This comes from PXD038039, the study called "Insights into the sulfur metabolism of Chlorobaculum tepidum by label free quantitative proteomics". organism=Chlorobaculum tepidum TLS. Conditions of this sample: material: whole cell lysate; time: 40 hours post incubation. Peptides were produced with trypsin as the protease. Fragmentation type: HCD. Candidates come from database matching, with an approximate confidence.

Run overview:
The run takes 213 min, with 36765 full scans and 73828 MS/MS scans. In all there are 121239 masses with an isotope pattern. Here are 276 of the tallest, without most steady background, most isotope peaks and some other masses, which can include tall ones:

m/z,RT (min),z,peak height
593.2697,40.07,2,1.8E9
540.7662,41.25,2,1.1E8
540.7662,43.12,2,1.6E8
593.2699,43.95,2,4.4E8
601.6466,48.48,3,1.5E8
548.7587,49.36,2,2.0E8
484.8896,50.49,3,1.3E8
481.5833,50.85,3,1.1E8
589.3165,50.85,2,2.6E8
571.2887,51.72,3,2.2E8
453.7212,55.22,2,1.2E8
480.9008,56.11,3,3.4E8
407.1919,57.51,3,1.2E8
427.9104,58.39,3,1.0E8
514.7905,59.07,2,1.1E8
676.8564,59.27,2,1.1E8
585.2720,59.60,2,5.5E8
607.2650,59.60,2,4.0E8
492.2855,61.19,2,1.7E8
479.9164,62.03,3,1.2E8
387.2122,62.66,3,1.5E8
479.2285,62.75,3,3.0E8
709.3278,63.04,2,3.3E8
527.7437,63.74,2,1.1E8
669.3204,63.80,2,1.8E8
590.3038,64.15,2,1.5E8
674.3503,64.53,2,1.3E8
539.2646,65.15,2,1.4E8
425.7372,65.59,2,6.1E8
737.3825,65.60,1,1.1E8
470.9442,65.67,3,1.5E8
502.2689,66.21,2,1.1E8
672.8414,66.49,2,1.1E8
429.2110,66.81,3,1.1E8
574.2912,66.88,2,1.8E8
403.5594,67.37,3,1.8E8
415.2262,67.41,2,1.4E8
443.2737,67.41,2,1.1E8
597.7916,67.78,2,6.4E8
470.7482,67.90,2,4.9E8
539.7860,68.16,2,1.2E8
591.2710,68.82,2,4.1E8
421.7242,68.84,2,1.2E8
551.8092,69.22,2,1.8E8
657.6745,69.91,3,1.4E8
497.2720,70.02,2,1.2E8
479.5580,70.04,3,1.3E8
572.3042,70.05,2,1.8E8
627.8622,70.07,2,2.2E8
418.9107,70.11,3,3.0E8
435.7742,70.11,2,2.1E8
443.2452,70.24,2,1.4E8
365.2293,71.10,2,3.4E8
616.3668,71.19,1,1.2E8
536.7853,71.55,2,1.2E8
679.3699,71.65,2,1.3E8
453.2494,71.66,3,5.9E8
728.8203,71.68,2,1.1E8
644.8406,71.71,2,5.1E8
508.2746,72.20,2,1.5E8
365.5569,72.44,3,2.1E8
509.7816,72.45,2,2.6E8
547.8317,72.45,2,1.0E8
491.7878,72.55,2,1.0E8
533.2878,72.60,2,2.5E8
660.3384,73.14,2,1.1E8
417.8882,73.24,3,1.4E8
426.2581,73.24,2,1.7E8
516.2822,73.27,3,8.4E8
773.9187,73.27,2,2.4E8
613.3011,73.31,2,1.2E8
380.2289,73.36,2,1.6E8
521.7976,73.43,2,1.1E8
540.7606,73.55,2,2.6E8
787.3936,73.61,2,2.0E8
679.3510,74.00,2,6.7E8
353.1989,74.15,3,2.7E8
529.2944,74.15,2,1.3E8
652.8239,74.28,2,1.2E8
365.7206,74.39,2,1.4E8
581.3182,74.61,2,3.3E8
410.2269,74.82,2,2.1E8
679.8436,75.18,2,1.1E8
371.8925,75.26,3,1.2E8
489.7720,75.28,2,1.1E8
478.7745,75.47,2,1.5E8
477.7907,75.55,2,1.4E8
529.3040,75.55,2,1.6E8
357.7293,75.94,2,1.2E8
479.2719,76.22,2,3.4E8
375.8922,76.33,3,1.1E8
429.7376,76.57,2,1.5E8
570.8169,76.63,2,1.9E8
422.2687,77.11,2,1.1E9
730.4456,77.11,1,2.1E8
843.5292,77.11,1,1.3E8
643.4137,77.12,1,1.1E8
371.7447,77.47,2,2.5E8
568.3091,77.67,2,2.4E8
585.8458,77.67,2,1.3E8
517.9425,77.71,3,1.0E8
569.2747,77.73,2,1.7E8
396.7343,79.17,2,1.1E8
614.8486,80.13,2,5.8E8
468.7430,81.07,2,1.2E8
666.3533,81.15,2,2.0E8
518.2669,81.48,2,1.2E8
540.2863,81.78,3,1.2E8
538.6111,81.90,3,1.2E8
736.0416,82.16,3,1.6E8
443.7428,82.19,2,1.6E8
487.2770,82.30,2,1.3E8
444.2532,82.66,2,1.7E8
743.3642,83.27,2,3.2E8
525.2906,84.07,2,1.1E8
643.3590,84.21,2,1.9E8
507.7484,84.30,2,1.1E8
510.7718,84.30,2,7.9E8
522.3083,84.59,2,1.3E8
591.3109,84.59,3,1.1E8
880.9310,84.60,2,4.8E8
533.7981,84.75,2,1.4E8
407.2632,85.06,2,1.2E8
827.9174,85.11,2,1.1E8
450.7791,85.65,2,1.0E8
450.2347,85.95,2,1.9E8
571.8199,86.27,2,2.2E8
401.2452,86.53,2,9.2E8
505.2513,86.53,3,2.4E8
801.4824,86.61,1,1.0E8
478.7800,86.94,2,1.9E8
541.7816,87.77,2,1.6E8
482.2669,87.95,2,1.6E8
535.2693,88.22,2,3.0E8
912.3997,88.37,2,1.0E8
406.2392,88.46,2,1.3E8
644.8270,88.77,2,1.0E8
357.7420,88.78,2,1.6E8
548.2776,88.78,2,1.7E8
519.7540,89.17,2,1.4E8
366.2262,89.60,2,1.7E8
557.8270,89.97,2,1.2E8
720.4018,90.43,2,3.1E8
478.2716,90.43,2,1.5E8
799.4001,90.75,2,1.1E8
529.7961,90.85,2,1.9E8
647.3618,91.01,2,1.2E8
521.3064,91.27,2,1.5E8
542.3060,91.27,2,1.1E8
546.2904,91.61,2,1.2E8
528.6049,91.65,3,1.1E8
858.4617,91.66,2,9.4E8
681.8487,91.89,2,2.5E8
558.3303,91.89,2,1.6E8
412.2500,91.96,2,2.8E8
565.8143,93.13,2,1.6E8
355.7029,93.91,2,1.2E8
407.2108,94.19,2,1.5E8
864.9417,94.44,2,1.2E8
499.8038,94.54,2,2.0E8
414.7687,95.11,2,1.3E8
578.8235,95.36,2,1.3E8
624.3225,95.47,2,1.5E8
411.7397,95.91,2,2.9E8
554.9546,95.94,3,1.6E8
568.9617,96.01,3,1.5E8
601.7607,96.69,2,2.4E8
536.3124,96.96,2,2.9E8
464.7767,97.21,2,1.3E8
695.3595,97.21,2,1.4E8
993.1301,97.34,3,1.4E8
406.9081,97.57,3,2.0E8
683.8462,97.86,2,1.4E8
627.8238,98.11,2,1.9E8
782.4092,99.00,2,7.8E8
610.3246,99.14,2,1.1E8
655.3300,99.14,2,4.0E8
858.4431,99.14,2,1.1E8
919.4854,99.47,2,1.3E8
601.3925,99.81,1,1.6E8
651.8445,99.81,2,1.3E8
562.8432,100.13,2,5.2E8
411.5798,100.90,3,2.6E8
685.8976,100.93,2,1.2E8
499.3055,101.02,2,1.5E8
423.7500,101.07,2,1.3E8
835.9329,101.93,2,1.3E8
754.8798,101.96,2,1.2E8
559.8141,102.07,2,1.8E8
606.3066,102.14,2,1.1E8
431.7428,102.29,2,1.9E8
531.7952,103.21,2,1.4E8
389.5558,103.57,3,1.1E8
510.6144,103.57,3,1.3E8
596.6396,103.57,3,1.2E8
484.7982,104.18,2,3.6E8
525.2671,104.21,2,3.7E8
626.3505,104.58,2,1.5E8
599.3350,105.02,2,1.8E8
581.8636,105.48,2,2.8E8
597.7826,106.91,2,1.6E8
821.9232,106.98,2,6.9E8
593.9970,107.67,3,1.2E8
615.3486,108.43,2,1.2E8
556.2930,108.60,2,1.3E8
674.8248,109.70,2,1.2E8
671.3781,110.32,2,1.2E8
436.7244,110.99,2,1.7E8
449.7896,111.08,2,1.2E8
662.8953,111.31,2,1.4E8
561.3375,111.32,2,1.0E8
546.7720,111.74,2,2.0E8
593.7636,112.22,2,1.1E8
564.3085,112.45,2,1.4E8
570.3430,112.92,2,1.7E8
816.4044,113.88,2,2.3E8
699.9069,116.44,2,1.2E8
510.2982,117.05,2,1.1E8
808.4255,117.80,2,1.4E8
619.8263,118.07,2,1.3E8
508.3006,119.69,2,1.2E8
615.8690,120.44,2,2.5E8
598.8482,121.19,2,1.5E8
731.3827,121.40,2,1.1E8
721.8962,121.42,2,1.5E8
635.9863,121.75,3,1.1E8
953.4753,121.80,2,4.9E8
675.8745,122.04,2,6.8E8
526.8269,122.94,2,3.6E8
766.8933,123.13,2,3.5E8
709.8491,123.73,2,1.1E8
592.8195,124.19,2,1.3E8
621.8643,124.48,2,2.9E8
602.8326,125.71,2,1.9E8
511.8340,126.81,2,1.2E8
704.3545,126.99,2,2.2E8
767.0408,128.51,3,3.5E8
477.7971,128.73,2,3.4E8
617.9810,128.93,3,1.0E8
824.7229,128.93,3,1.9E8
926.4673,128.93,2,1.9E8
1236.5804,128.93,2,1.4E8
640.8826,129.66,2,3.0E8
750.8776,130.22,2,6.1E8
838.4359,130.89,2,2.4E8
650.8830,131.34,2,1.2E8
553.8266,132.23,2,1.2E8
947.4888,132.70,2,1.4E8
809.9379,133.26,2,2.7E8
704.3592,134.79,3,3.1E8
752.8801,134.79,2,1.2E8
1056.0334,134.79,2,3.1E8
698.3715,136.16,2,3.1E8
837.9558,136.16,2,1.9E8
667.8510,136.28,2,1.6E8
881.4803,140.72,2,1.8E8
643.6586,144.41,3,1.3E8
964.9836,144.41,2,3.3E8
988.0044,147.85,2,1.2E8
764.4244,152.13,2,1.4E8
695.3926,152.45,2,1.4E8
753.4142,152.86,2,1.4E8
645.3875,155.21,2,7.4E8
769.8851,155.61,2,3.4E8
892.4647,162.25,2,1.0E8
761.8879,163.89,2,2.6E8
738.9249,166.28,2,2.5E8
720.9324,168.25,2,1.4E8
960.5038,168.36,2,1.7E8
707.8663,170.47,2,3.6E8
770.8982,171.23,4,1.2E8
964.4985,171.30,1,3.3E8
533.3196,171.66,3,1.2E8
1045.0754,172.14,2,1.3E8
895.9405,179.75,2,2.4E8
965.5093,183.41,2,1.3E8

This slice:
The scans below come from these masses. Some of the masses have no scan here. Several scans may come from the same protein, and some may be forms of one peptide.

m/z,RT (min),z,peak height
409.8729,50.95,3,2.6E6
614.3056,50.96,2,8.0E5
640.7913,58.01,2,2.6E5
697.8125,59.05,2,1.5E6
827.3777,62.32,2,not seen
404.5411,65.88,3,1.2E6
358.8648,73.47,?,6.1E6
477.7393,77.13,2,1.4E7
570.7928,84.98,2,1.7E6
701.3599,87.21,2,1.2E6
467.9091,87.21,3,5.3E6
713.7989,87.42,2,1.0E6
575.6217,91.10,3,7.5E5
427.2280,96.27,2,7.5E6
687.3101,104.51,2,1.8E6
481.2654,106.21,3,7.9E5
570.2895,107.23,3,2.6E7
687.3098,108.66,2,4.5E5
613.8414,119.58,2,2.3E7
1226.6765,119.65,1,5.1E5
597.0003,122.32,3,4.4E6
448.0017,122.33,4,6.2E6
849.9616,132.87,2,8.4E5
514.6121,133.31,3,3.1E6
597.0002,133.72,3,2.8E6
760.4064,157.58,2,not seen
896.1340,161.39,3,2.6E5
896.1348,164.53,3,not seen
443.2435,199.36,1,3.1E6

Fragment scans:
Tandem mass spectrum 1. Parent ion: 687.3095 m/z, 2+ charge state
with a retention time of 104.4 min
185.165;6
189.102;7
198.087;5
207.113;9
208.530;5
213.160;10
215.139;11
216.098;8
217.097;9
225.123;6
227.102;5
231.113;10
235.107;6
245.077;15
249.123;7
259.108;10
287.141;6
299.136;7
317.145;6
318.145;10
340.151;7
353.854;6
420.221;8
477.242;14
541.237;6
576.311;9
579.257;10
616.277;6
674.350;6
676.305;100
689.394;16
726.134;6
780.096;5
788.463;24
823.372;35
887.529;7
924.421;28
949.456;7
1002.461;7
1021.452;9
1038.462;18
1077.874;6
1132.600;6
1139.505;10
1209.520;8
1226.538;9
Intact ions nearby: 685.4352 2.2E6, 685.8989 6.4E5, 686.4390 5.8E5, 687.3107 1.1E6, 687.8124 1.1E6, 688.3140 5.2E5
Best candidate: FSTNTFPSW(+15.99)DR
Est. probability: 70%
Lower-ranked matches: n/a
Fragment ions: 198.09 = TN-H2O internal; 207.11 = a2; 216.10 = TN internal; 217.10 = b2-H2O; 231.11 = TF-H2O internal; 235.11 = b2; 249.12 = TF internal; 299.14 = TNT-H2O internal; 317.15 = TNT internal; 318.15 = b3-H2O; 579.26 = y4; 676.31 = y5; 823.37 = y6; 924.42 = y7; 1038.46 = y8; 1139.51 = y9; 1209.52 = y10-NH3; 1226.54 = y10

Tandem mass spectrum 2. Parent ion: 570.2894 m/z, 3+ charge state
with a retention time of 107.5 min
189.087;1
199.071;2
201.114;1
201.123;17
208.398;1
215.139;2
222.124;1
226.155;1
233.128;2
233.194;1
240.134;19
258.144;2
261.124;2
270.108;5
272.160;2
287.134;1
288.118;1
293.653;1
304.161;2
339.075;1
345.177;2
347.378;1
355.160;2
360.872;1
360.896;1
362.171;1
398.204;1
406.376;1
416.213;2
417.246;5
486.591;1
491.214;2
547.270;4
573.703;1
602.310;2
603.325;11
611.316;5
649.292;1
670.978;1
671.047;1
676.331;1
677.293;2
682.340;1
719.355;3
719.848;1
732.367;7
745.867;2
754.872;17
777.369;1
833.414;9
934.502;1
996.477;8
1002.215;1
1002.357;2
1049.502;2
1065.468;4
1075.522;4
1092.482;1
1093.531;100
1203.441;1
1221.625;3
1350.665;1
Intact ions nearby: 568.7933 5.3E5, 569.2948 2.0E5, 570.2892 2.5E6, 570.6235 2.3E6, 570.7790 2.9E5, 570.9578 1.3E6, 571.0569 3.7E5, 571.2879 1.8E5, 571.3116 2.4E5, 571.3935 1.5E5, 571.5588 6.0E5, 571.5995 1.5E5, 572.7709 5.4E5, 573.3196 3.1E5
Best candidate: SIASEKPYTEWIER
Est. probability: 99%
Lower-ranked matches: n/a
Fragment ions: 201.12 = b2; 226.16 = KP internal; 233.13 = PY-CO internal; 240.13 = EK-H2O internal; 258.14 = EK internal; 261.12 = PY internal; 270.11 = ASE-H2O internal; 272.16 = b3; 287.13 = y2-NH3; 288.12 = ASE internal; 293.65 = y4-NH3++; 304.16 = y2; 345.18 = SEK internal; 362.17 = PYT internal; 416.21 = ASEK internal; 417.25 = y3; 491.21 = PYTE internal; 547.27 = y8++; 602.31 = y9-H2O++; 603.33 = y4; 611.32 = y9++; 677.29 = PYTEW internal; 719.36 = y11++; 732.37 = y5; 745.87 = y12-H2O++; 754.87 = y12++; 833.41 = y6; 996.48 = y7; 1075.52 = y8-H2O; 1093.53 = y8; 1221.63 = y9; 1350.67 = y10

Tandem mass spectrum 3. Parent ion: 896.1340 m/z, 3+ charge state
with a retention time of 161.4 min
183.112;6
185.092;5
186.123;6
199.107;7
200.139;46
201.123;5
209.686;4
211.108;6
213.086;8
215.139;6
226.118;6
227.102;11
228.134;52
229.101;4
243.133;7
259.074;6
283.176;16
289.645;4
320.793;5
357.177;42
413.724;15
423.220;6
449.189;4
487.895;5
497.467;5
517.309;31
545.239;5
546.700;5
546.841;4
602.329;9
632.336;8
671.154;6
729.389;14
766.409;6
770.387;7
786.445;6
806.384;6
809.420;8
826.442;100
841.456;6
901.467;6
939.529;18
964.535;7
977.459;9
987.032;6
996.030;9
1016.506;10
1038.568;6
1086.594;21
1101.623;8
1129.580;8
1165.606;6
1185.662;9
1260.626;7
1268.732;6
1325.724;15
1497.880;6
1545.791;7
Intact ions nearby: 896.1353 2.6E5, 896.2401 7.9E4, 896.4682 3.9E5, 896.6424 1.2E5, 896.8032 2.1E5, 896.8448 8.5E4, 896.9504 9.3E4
Best candidate: NIELPEPGKYGVGM(+15.99)VFLPPDLTQR
Est. probability: 90%
Lower-ranked matches: n/a
Fragment ions: 185.09 = PD-CO internal; 186.12 = GK internal; 199.11 = PE-CO internal; 200.14 = a2; 211.11 = b2-NH3; 213.09 = PD internal; 215.14 = LT internal; 227.10 = PE internal; 228.13 = b2; 243.13 = IE internal; 283.18 = PGK internal; 357.18 = b3; 413.72 = y7++; 423.22 = LPPD internal; 517.31 = y4; 602.33 = PGKYGV internal; 632.34 = y5; 729.39 = y6; 809.42 = y7-NH3; 826.44 = y7; 939.53 = y8; 996.03 = y18++; 1086.59 = y9; 1165.61 = y21++; 1185.66 = y10; 1325.72 = y12-CH4SO

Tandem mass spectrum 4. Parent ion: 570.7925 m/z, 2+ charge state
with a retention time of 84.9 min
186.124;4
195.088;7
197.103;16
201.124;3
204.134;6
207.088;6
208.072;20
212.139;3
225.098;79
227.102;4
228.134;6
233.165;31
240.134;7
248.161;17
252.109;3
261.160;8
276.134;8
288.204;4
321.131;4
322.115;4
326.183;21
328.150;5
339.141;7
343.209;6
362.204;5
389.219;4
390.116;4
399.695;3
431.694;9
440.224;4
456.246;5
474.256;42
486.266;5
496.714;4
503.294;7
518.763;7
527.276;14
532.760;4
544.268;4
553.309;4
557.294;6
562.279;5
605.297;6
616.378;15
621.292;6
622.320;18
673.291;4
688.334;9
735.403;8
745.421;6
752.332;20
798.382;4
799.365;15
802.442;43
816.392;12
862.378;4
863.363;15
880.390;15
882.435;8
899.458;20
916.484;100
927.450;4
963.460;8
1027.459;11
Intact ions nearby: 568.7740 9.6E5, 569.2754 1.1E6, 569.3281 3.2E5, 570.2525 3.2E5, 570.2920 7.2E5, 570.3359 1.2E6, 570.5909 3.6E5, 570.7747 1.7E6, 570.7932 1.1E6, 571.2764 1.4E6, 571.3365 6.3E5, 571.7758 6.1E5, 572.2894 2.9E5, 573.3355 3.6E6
Best candidate: SHNGEINTLR
Est. probability: 99%
Lower-ranked matches: n/a
Fragment ions: 197.10 = a2; 207.09 = b2-H2O; 225.10 = b2; 228.13 = IN internal; 252.11 = HN internal; 288.20 = y2; 321.13 = b3-H2O; 322.12 = b3-NH3; 339.14 = b3; 486.27 = y4-NH3; 503.29 = y4; 518.76 = y9-NH3++; 527.28 = y9++; 562.28 = parent-NH3++; 616.38 = y5; 745.42 = y6; 752.33 = b7; 802.44 = y7; 899.46 = y8-NH3; 916.48 = y8

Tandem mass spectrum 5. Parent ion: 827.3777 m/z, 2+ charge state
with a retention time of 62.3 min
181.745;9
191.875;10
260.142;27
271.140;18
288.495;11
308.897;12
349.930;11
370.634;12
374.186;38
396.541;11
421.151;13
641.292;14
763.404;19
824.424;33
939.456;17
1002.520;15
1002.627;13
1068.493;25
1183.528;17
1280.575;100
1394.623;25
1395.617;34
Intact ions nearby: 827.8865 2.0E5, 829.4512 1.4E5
Best candidate: MKNPDEDNYSITAR
Est. probability: 90%
Lower-ranked matches: n/a
Fragment ions: 260.14 = b2; 374.19 = b3; 824.42 = y7; 939.46 = y8; 1068.49 = y9; 1183.53 = y10; 1280.58 = y11; 1394.62 = y12; 1395.62 = y12 isotope

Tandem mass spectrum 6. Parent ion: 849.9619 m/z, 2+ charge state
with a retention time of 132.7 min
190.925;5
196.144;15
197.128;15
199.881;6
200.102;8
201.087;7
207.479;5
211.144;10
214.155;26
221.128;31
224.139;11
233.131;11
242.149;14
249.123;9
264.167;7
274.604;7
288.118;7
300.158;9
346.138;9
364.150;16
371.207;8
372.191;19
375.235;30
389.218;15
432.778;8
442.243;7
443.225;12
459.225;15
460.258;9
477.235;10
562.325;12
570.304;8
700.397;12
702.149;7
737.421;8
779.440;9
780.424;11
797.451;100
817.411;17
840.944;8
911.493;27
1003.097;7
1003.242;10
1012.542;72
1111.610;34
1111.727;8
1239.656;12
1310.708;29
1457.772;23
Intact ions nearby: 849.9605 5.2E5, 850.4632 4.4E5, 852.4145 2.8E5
Best candidate: QLFAQVTNPPIDSIR
Est. probability: 99%
Lower-ranked matches: n/a
Fragment ions: 200.10 = AQ internal; 211.14 = PI internal; 214.16 = a2; 224.14 = b2-H2O; 242.15 = b2; 371.21 = b3-H2O; 372.19 = b3-NH3; 375.24 = y3; 389.22 = b3; 442.24 = b4-H2O; 443.23 = b4-NH3; 460.26 = b4; 570.30 = b5-H2O; 700.40 = y6; 779.44 = y7-H2O; 780.42 = y7-NH3; 797.45 = y7; 911.49 = y8; 1012.54 = y9; 1111.61 = y10; 1310.71 = y12; 1457.77 = y13

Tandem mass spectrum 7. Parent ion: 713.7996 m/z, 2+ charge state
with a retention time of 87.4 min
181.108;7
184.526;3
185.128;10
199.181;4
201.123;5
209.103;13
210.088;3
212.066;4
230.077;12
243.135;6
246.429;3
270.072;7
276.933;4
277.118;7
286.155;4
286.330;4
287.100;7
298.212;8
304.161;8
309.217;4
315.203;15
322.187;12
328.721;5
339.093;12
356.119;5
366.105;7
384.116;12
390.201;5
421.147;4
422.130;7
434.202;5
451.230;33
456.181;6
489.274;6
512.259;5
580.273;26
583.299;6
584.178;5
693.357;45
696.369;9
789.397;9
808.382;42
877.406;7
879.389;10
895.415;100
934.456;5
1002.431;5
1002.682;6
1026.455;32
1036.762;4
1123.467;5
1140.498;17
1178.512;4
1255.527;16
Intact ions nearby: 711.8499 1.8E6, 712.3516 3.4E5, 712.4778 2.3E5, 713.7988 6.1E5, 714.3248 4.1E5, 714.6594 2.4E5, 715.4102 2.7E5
Best candidate: GNDNMSDLEFER
Est. probability: 99%
Lower-ranked matches: n/a
Fragment ions: 230.08 = ND internal; 243.14 = LE internal; 270.07 = b3-NH3; 277.12 = EF internal; 286.16 = y2-H2O; 287.10 = b3; 304.16 = y2; 384.12 = b4-NH3; 390.20 = LEF internal; 434.20 = y3-NH3; 451.23 = y3; 580.27 = y4; 693.36 = y5; 808.38 = y6; 877.41 = y7-H2O; 895.42 = y7; 1026.46 = y8; 1123.47 = y9-NH3; 1140.50 = y9; 1255.53 = y10

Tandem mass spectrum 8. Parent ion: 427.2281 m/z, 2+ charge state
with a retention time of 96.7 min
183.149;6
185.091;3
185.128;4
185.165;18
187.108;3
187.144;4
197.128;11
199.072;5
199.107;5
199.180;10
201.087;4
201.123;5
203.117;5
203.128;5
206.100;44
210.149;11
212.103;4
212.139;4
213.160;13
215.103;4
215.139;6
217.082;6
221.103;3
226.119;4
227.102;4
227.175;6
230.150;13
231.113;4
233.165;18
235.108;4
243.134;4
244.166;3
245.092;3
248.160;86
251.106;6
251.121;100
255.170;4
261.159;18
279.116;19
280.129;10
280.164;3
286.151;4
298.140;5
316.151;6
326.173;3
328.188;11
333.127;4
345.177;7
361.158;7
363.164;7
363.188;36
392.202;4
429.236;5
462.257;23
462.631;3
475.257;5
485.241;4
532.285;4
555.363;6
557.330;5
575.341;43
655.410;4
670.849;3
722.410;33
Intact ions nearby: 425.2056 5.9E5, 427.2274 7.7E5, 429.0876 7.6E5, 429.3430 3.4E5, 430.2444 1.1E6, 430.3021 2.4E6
Best candidate: MFLVDTK
Est. probability: 99%
Lower-ranked matches: n/a
Fragment ions: 185.17 = LV-CO internal; 187.11 = VD-CO internal; 199.07 = DT-H2O internal; 213.16 = LV internal; 215.10 = VD internal; 217.08 = DT internal; 230.15 = y2-H2O; 233.17 = FL-CO internal; 248.16 = y2; 251.12 = a2; 261.16 = FL internal; 279.12 = b2; 298.14 = VDT-H2O internal; 316.15 = VDT internal; 328.19 = LVD internal; 345.18 = y3-H2O; 363.19 = y3; 392.20 = b3; 429.24 = LVDT internal; 462.26 = y4; 475.26 = FLVD internal; 557.33 = y5-H2O; 575.34 = y5; 722.41 = y6

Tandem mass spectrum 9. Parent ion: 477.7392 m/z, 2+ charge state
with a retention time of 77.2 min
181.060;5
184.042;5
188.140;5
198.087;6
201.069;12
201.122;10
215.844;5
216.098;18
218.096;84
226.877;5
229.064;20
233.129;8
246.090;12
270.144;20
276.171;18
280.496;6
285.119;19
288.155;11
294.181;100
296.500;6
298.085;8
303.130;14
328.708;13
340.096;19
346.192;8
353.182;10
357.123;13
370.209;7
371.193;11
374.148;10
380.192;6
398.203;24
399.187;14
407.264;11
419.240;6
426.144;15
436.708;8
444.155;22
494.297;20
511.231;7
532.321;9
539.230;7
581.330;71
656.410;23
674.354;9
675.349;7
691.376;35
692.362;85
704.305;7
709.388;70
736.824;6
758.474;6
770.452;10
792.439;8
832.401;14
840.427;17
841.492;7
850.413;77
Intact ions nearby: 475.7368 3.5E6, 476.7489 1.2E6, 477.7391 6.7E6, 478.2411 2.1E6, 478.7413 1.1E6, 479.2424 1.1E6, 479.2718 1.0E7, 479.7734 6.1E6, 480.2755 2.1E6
Best candidate: NMQSSIFK
Est. probability: 99%
Lower-ranked matches: n/a
Fragment ions: 198.09 = QS-H2O internal; 201.12 = SI internal; 216.10 = QS internal; 218.10 = a2; 229.06 = b2-NH3; 246.09 = b2; 270.14 = SSI-H2O internal; 276.17 = y2-H2O; 285.12 = QSS-H2O internal; 288.16 = SSI internal; 294.18 = y2; 303.13 = QSS internal; 346.19 = y6-H2O++; 357.12 = b3-NH3; 374.15 = b3; 407.26 = y3; 444.16 = b4-NH3; 494.30 = y4; 581.33 = y5; 691.38 = y6-H2O; 692.36 = y6-NH3; 709.39 = y6; 840.43 = y7

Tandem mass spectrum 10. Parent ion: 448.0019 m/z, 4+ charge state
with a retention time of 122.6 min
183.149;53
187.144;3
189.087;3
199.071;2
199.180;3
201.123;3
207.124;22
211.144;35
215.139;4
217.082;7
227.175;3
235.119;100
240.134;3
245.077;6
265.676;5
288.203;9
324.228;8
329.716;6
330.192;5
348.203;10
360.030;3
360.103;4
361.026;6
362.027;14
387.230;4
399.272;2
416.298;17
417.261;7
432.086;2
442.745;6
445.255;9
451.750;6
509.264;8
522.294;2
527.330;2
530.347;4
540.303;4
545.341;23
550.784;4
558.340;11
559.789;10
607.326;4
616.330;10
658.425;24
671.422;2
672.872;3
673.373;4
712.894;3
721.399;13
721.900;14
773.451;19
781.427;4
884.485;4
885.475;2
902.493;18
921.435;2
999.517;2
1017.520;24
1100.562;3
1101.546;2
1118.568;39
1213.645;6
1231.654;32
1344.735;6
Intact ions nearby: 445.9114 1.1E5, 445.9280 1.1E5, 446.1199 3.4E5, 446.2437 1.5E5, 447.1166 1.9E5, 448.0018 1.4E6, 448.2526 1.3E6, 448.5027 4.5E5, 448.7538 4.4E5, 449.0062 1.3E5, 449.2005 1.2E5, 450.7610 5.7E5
Best candidate: IPHPILTDEDLEKIR
Est. probability: 99%
Lower-ranked matches: n/a
Fragment ions: 183.15 = a2; 187.14 = LT-CO internal; 189.09 = TD-CO internal; 199.07 = TD-H2O internal; 199.18 = IL-CO internal; 207.12 = PH-CO internal; 211.14 = b2; 215.14 = LT internal; 217.08 = TD internal; 227.18 = IL internal; 235.12 = PH internal; 245.08 = DE internal; 288.20 = y2; 324.23 = PIL internal; 329.72 = y5++; 330.19 = b3-H2O; 348.20 = b3; 360.10 = DED internal; 387.23 = y6++; 399.27 = y3-NH3; 416.30 = y3; 417.26 = a4; 442.75 = y7-H2O++; 445.26 = b4; 451.75 = y7++; 509.26 = y8++; 527.33 = y4-H2O; 530.35 = a5; 540.30 = PILTD internal; 545.34 = y4; 550.78 = y9-H2O++; 558.34 = b5; 559.79 = y9++; 607.33 = y10-H2O++; 616.33 = y10++; 658.43 = y5; 671.42 = b6; 672.87 = y11++; 673.37 = y11++ isotope; 721.40 = y12++; 721.90 = y12++ isotope; 773.45 = y6; 884.49 = y7-H2O; 885.48 = y7-NH3; 902.49 = y7; 999.52 = y8-H2O; 1017.52 = y8; 1100.56 = y9-H2O; 1101.55 = y9-NH3; 1118.57 = y9; 1213.65 = y10-H2O; 1231.65 = y10; 1344.74 = y11

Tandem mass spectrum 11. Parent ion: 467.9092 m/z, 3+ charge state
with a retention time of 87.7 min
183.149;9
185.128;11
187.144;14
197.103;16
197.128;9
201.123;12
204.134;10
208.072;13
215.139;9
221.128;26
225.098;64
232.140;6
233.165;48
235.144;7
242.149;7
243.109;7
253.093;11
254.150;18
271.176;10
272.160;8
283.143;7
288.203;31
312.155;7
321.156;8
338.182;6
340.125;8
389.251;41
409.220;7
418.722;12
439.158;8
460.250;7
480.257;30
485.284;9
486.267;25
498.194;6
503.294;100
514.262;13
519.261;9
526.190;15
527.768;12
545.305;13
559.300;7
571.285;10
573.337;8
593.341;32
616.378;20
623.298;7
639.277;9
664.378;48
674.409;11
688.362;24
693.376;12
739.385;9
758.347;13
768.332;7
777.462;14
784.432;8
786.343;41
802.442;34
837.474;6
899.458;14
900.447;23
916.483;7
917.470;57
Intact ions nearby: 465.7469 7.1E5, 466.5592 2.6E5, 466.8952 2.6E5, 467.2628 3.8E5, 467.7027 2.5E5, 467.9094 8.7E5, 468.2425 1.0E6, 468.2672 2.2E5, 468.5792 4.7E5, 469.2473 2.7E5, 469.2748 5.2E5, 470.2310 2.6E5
Against scan 4, this peptide measures about 261.14 Da heavier. Shared peaks include that scan's y2, y4, y5 and y7.
Best candidate: FLSHN(+0.98)GEINTLR
Est. probability: 98%
Lower-ranked matches: n/a
Fragment ions: 187.14 = TL-CO internal; 197.10 = SH-CO internal; 197.13 = TL-H2O internal; 201.12 = LS internal; 215.14 = TL internal; 225.10 = SH internal; 233.17 = a2; 253.09 = HN(+0.98) internal; 271.18 = y2-NH3; 288.20 = y2; 338.18 = LSH internal; 340.13 = SHN(+0.98) internal; 389.25 = y3; 439.16 = HN(+0.98)GE internal; 485.28 = y4-H2O; 486.27 = y4-NH3; 503.29 = y4; 527.77 = y9++; 571.29 = y10++; 616.38 = y5; 758.35 = a7; 768.33 = b7-H2O; 784.43 = y7-H2O; 786.34 = b7; 802.44 = y7; 899.46 = y8-H2O; 900.45 = y8-NH3; 917.47 = y8

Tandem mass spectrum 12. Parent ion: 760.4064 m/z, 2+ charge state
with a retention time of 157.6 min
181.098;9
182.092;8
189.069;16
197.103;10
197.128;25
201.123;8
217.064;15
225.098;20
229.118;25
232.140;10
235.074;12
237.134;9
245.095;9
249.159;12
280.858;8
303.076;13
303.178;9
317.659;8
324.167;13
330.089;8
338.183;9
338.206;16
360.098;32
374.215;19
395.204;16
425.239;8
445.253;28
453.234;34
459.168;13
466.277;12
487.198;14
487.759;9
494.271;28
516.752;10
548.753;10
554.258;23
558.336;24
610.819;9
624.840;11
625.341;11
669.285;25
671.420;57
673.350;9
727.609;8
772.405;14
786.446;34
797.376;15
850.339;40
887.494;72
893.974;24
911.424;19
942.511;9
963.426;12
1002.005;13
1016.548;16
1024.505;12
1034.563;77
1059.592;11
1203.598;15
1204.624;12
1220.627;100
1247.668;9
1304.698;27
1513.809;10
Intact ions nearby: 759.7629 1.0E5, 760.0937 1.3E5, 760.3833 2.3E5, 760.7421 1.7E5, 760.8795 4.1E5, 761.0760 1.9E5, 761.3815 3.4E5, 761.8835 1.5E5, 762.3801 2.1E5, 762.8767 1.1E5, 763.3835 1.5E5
Against scan 10, the neutral mass is about 269.18 Da lighter. The peaks in common include that scan's b4, b5 and b6.
Best candidate: IPHPILTDEDLEK
Est. probability: 85%
Lower-ranked matches: n/a
Fragment ions: 445.25 = b4; 558.34 = b5; 671.42 = b6; 887.49 = b8

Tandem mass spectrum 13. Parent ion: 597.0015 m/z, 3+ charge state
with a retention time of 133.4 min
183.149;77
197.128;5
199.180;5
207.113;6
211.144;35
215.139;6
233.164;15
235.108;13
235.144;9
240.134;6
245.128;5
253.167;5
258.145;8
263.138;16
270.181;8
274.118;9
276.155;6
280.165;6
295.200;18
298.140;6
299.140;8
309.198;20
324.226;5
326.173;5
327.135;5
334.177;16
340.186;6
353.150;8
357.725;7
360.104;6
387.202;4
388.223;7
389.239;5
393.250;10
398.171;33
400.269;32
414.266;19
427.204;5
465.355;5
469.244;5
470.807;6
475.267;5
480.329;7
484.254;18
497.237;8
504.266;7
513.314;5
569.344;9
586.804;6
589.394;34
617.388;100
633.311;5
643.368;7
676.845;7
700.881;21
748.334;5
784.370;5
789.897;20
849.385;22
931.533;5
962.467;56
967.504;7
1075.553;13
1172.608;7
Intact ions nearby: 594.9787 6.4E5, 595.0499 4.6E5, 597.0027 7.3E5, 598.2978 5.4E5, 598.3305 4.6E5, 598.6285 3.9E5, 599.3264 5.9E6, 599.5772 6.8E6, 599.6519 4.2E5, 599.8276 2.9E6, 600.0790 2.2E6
Best candidate: IRIPHPILTDEDLEK
Est. probability: 99%
Lower-ranked matches: n/a
Fragment ions: 253.17 = b2-NH3; 258.15 = y2-H2O; 276.16 = y2; 309.20 = b5++; 324.23 = PIL internal; 357.73 = b6++; 360.10 = DED internal; 389.24 = y3; 414.27 = b7++; 470.81 = b8++; 480.33 = b4; 504.27 = y4; 586.80 = y10++; 589.39 = a5; 617.39 = b5; 633.31 = y5; 643.37 = b11++; 700.88 = b12++; 748.33 = y6; 849.39 = y7; 962.47 = y8; 1075.55 = y9; 1172.61 = y10

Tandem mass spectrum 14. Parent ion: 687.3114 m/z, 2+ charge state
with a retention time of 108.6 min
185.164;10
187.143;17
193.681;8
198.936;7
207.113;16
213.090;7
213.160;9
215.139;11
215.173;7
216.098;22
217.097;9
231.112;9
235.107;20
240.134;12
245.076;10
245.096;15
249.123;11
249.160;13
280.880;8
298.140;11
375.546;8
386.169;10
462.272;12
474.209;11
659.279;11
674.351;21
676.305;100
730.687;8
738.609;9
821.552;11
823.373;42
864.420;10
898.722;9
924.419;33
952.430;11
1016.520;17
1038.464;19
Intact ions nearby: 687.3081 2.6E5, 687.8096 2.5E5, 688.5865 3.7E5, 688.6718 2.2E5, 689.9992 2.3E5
Best candidate: FSTNTFPSW(+15.99)DR
Est. probability: 70%
Lower-ranked matches: n/a
Fragment ions: 207.11 = a2; 216.10 = TN internal; 217.10 = b2-H2O; 231.11 = TF-H2O internal; 235.11 = b2; 249.12 = TF internal; 474.21 = y3-H2O; 659.28 = y5-NH3; 676.31 = y5; 823.37 = y6; 924.42 = y7; 1038.46 = y8

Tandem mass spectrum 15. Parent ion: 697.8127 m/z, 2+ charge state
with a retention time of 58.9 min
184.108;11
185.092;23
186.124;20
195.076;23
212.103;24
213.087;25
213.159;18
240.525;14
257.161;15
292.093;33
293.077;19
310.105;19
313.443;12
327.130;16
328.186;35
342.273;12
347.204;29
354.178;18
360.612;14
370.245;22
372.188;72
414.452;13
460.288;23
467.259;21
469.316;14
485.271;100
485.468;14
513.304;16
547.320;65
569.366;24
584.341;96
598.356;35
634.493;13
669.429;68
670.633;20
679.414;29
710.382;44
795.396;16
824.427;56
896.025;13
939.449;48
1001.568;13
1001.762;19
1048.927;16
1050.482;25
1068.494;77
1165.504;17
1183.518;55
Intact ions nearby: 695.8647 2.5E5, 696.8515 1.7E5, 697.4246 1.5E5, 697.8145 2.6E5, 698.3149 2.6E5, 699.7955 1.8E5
Compared with scan 5, the neutral mass is about 259.13 Da lighter. The peaks in common include scan 5's y7, y8, y9 and y10.
Best candidate: NPDEDNYSITAR
Est. probability: 99%
Lower-ranked matches: n/a
Fragment ions: 184.11 = a2; 195.08 = b2-NH3; 212.10 = b2; 310.11 = b3-NH3; 327.13 = b3; 347.20 = y3; 460.29 = y4; 547.32 = y5; 710.38 = y6; 824.43 = y7; 939.45 = y8; 1050.48 = y9-H2O; 1068.49 = y9; 1165.50 = y10-H2O; 1183.52 = y10

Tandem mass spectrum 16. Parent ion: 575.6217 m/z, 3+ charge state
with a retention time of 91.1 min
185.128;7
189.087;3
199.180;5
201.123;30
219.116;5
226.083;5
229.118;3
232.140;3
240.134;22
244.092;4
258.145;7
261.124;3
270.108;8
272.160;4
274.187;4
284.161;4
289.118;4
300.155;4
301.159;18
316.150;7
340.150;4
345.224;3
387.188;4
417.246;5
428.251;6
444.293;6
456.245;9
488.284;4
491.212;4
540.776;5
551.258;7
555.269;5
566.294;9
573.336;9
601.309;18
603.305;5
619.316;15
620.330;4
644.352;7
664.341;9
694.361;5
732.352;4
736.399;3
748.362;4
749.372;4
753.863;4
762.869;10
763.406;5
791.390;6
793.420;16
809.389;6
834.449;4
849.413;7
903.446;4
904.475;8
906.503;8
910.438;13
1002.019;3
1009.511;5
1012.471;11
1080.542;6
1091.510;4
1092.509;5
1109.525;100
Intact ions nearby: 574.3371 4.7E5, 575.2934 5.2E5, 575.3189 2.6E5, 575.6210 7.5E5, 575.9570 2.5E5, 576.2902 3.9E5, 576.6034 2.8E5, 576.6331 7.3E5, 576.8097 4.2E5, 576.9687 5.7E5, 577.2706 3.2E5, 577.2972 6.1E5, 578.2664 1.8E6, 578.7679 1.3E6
Against scan 2, this peptide measures about 16.00 Da heavier. Recurring here: scan 2's b2, b3 and y3. Moved by the same mass: that scan's y4 to 619.32, y5 to 748.36, y6 to 849.41, y7 to 1012.47, y8 to 1109.53.
Best candidate: SIASEKPYTEW(+15.99)IER
Est. probability: 75%
Lower-ranked matches: n/a
Fragment ions: 185.13 = IA internal; 201.12 = b2; 240.13 = EK-H2O internal; 258.15 = EK internal; 261.12 = PY internal; 272.16 = b3; 300.16 = b6-NH3++; 301.16 = y4-H2O++; 417.25 = y3; 491.21 = PYTE internal; 555.27 = y8++; 601.31 = y4-H2O; 619.32 = y4; 748.36 = y5; 753.86 = y12-H2O++; 762.87 = y12++; 849.41 = y6; 1012.47 = y7; 1091.51 = y8-H2O; 1092.51 = y8-NH3; 1109.53 = y8

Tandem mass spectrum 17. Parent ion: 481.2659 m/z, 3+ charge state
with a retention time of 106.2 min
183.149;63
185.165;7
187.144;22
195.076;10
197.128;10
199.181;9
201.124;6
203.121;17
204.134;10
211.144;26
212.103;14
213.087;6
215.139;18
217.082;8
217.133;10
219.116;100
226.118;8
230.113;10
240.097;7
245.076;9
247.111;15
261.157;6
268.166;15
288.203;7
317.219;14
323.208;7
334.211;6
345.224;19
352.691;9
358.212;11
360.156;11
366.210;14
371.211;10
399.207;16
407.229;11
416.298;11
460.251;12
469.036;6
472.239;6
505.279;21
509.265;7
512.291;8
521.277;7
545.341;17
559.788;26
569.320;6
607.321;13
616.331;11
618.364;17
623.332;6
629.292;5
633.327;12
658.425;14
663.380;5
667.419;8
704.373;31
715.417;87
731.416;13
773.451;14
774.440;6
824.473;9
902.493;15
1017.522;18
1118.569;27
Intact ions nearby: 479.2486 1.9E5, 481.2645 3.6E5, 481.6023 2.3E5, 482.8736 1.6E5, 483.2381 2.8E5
Relative to scan 10, the neutral mass is about 347.20 Da lighter. Recurring here: that scan's y5, y6, y7, y8, y8++, y9, y9++ and y10++. Moved by the same mass: scan 10's b5 to 211.14 (b2 here).
Best candidate: PILTDEDLEKIR
Est. probability: 99%
Lower-ranked matches: n/a
Fragment ions: 183.15 = a2; 211.14 = b2; 288.20 = y2; 416.30 = y3; 509.27 = y8++; 545.34 = y4; 559.79 = y9++; 607.32 = y10-H2O++; 616.33 = y10++; 658.43 = y5; 773.45 = y6; 902.49 = y7; 1017.52 = y8; 1118.57 = y9

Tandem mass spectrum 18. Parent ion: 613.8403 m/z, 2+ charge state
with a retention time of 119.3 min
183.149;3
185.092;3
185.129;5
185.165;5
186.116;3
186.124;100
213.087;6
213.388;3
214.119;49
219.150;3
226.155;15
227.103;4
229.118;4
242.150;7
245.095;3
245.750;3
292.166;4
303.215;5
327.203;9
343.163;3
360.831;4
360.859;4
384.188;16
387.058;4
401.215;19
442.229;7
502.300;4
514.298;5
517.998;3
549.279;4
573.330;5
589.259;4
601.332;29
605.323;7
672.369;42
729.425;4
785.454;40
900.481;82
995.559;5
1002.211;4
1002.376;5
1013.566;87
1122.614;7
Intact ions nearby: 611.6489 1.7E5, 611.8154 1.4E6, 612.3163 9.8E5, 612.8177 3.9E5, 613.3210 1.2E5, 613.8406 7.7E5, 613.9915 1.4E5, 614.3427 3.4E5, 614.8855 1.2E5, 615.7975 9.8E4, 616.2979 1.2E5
Best candidate: NVIDLASLPER
Est. probability: 99%
Lower-ranked matches: n/a
Fragment ions: 185.13 = LA internal; 186.12 = a2; 214.12 = b2; 227.10 = PE internal; 229.12 = ID internal; 292.17 = y5-H2O++; 327.20 = b3; 384.19 = y3-NH3; 401.22 = y3; 442.23 = b4; 514.30 = y4; 601.33 = y5; 605.32 = parent-NH3++; 672.37 = y6; 785.45 = y7; 900.48 = y8; 995.56 = y9-H2O; 1013.57 = y9

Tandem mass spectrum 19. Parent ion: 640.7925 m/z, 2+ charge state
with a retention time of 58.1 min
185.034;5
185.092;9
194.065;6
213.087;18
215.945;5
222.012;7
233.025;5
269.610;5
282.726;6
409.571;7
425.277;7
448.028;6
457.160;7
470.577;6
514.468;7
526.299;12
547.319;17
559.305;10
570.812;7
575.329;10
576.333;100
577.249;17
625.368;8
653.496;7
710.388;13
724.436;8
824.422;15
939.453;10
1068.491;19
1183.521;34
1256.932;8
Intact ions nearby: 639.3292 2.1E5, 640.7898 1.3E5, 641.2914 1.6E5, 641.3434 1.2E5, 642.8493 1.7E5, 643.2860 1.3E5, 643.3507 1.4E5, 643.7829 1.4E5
Against scan 15, the neutral mass is about 114.04 Da lighter. Shared peaks include scan 15's y5, y6, y7, y8, y9 and y10. Moved by the same mass: scan 15's b3 to 213.09 (b2 here).
Best candidate: PDEDNYSITAR
Est. probability: 99%
Lower-ranked matches: n/a
Fragment ions: 185.09 = a2; 213.09 = b2; 457.16 = b4; 547.32 = y5; 710.39 = y6; 824.42 = y7; 939.45 = y8; 1068.49 = y9; 1183.52 = y10

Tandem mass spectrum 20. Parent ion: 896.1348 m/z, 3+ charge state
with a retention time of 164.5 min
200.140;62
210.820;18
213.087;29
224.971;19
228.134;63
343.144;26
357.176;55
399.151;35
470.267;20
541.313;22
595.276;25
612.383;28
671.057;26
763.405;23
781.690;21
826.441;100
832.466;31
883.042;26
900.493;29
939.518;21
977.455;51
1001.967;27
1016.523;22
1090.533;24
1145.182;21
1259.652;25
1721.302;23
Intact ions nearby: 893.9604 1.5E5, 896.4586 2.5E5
The same precursor as scan 3, but 3 min later. Recurring here: that scan's b2, b3, y7 and y8.
Best candidate: NIELPEPGKYGVGM(+15.99)VFLPPDLTQR
Est. probability: 60%
Lower-ranked matches: n/a
Fragment ions: 200.14 = a2; 228.13 = b2; 357.18 = b3; 826.44 = y7; 939.52 = y8

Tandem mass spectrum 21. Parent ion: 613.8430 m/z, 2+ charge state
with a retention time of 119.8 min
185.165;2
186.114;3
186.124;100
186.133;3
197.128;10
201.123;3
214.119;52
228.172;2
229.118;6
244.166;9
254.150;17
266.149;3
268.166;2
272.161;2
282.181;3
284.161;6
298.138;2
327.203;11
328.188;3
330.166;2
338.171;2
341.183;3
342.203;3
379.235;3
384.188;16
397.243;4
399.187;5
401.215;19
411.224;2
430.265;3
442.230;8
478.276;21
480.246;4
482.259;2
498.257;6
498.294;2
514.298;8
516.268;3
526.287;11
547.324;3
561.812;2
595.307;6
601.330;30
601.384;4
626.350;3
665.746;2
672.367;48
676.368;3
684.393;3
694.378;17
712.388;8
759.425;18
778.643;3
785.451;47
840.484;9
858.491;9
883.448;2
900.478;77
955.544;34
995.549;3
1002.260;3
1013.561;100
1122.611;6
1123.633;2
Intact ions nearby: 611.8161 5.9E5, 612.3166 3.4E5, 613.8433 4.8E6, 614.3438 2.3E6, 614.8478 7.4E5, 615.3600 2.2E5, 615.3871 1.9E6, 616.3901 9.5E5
The same precursor as scan 18. Recurring here: that scan's b4, y3, y4, y5, y6, y7, y8 and y9.
Best candidate: NVIDLASLPER
Est. probability: 99%
Lower-ranked matches: n/a
Fragment ions: 186.12 = a2; 201.12 = SL internal; 214.12 = b2; 229.12 = ID internal; 254.15 = LAS-H2O internal; 272.16 = LAS internal; 327.20 = b3; 328.19 = VID internal; 342.20 = IDL internal; 384.19 = y3-NH3; 401.22 = y3; 442.23 = b4; 514.30 = y4; 601.33 = y5; 626.35 = b6; 672.37 = y6; 785.45 = y7; 883.45 = y8-NH3; 900.48 = y8; 995.55 = y9-H2O; 1013.56 = y9

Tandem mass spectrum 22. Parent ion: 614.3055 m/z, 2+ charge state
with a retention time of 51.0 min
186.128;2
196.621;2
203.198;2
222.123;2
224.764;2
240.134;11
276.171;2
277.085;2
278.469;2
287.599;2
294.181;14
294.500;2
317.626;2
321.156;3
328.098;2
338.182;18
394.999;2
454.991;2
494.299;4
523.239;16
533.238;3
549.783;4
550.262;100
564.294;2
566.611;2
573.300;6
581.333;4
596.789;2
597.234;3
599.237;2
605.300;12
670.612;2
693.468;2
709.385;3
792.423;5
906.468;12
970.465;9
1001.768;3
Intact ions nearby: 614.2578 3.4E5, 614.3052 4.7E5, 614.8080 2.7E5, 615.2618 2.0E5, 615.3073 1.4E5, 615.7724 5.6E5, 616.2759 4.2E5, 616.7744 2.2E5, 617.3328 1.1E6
Against scan 9, this peptide measures about 273.13 Da heavier. Recurring here: scan 9's y2, y4, y5 and y6.
Best candidate: EKNM(+15.99)QSSIFK
Est. probability: 99%
Lower-ranked matches: n/a
Fragment ions: 240.13 = b2-H2O; 276.17 = y2-H2O; 294.18 = y2; 494.30 = y4; 549.78 = y9++; 564.29 = y5-NH3; 581.33 = y5; 605.30 = parent-H2O++; 709.39 = y6; 792.42 = y7-CH4SO; 906.47 = y8-CH4SO; 970.47 = y8

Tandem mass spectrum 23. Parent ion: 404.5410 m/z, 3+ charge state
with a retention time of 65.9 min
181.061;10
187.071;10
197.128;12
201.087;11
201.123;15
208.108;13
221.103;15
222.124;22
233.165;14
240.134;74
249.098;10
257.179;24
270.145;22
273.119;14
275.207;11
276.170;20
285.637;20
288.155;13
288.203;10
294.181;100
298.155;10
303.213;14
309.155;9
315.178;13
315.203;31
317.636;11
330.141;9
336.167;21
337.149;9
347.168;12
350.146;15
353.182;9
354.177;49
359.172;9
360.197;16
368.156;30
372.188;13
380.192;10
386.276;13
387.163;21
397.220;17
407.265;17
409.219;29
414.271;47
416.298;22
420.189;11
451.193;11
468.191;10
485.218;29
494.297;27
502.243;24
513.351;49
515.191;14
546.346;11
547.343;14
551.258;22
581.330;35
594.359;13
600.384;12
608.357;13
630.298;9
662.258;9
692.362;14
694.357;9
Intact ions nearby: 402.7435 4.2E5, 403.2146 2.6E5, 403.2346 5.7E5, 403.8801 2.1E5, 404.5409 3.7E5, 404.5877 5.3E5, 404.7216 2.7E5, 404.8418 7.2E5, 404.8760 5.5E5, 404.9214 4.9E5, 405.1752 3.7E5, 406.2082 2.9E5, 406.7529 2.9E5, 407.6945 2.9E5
Relative to scan 22, the neutral mass is about 16.00 Da lighter. The peaks in common include that scan's y2, y4 and y5.
Best candidate: EKNMQSSIFK
Est. probability: 99%
Lower-ranked matches: n/a
Fragment ions: 240.13 = b2-H2O; 270.15 = SSI-H2O internal; 276.17 = y2-H2O; 288.16 = SSI internal; 294.18 = y2; 354.18 = b3-H2O; 372.19 = b3; 407.27 = y3; 485.22 = b4-H2O; 494.30 = y4; 502.24 = KNMQ internal; 581.33 = y5; 692.36 = y6-NH3
Likely also present: TEHM(+15.99)FFGGDR/3 at m/z 404.84, with 347.17 = y3; 368.16 = b3; 515.19 = b4; 551.26 = y5; 662.26 = b5

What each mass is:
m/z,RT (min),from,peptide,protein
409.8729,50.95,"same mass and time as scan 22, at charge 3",EKNM(+15.99)QSSIFK,gltB
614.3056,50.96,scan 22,EKNM(+15.99)QSSIFK,gltB
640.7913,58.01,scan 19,PDEDNYSITAR,gltB
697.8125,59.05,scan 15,NPDEDNYSITAR,gltB
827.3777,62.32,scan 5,MKNPDEDNYSITAR,gltB
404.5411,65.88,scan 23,EKNMQSSIFK,gltB
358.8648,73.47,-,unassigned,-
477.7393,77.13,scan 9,NMQSSIFK,gltB
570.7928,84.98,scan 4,SHNGEINTLR,gltB
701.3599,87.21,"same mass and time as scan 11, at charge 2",FLSHN(+0.98)GEINTLR,gltB
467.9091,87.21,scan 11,FLSHN(+0.98)GEINTLR,gltB
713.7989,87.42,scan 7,GNDNMSDLEFER,gltB
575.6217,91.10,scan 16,SIASEKPYTEW(+15.99)IER (uncertain),"gltB, if the peptide is right"
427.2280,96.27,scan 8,MFLVDTK,gltB
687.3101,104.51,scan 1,FSTNTFPSW(+15.99)DR (uncertain),"gltB, if the peptide is right"
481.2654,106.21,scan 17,PILTDEDLEKIR,gltB
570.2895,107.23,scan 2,SIASEKPYTEWIER,gltB
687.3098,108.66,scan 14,FSTNTFPSW(+15.99)DR (uncertain),"gltB, if the peptide is right"
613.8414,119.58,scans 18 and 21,NVIDLASLPER,gltB
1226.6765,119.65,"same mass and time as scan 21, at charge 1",NVIDLASLPER,gltB
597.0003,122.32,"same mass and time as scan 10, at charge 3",IPHPILTDEDLEKIR,gltB
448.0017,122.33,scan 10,IPHPILTDEDLEKIR,gltB
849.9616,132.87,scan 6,QLFAQVTNPPIDSIR,gltB
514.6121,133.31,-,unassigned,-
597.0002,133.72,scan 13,IRIPHPILTDEDLEK,gltB
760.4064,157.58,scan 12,IPHPILTDEDLEK,gltB
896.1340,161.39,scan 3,NIELPEPGKYGVGM(+15.99)VFLPPDLTQR,gltB
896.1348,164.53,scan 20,NIELPEPGKYGVGM(+15.99)VFLPPDLTQR (uncertain),"gltB, if the peptide is right"
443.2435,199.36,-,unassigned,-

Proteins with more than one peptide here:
- Scans 2, 3, 4, 5, 6, 7, 8, 9, 10, 11, 12, 13, 15, 17, 18, 19, 21, 22 and 23: 17 peptides of Glutamate synthase [NADPH] large chain (gltB, Q8KFC6). These scans cover residues 85-108, 158-169, 254-265, 275-284, 417-423, 436-460, 463-476, 527-541 and 569-585 of its 1538 residues. Scans 1, 14, 16 and 20 may belong here too.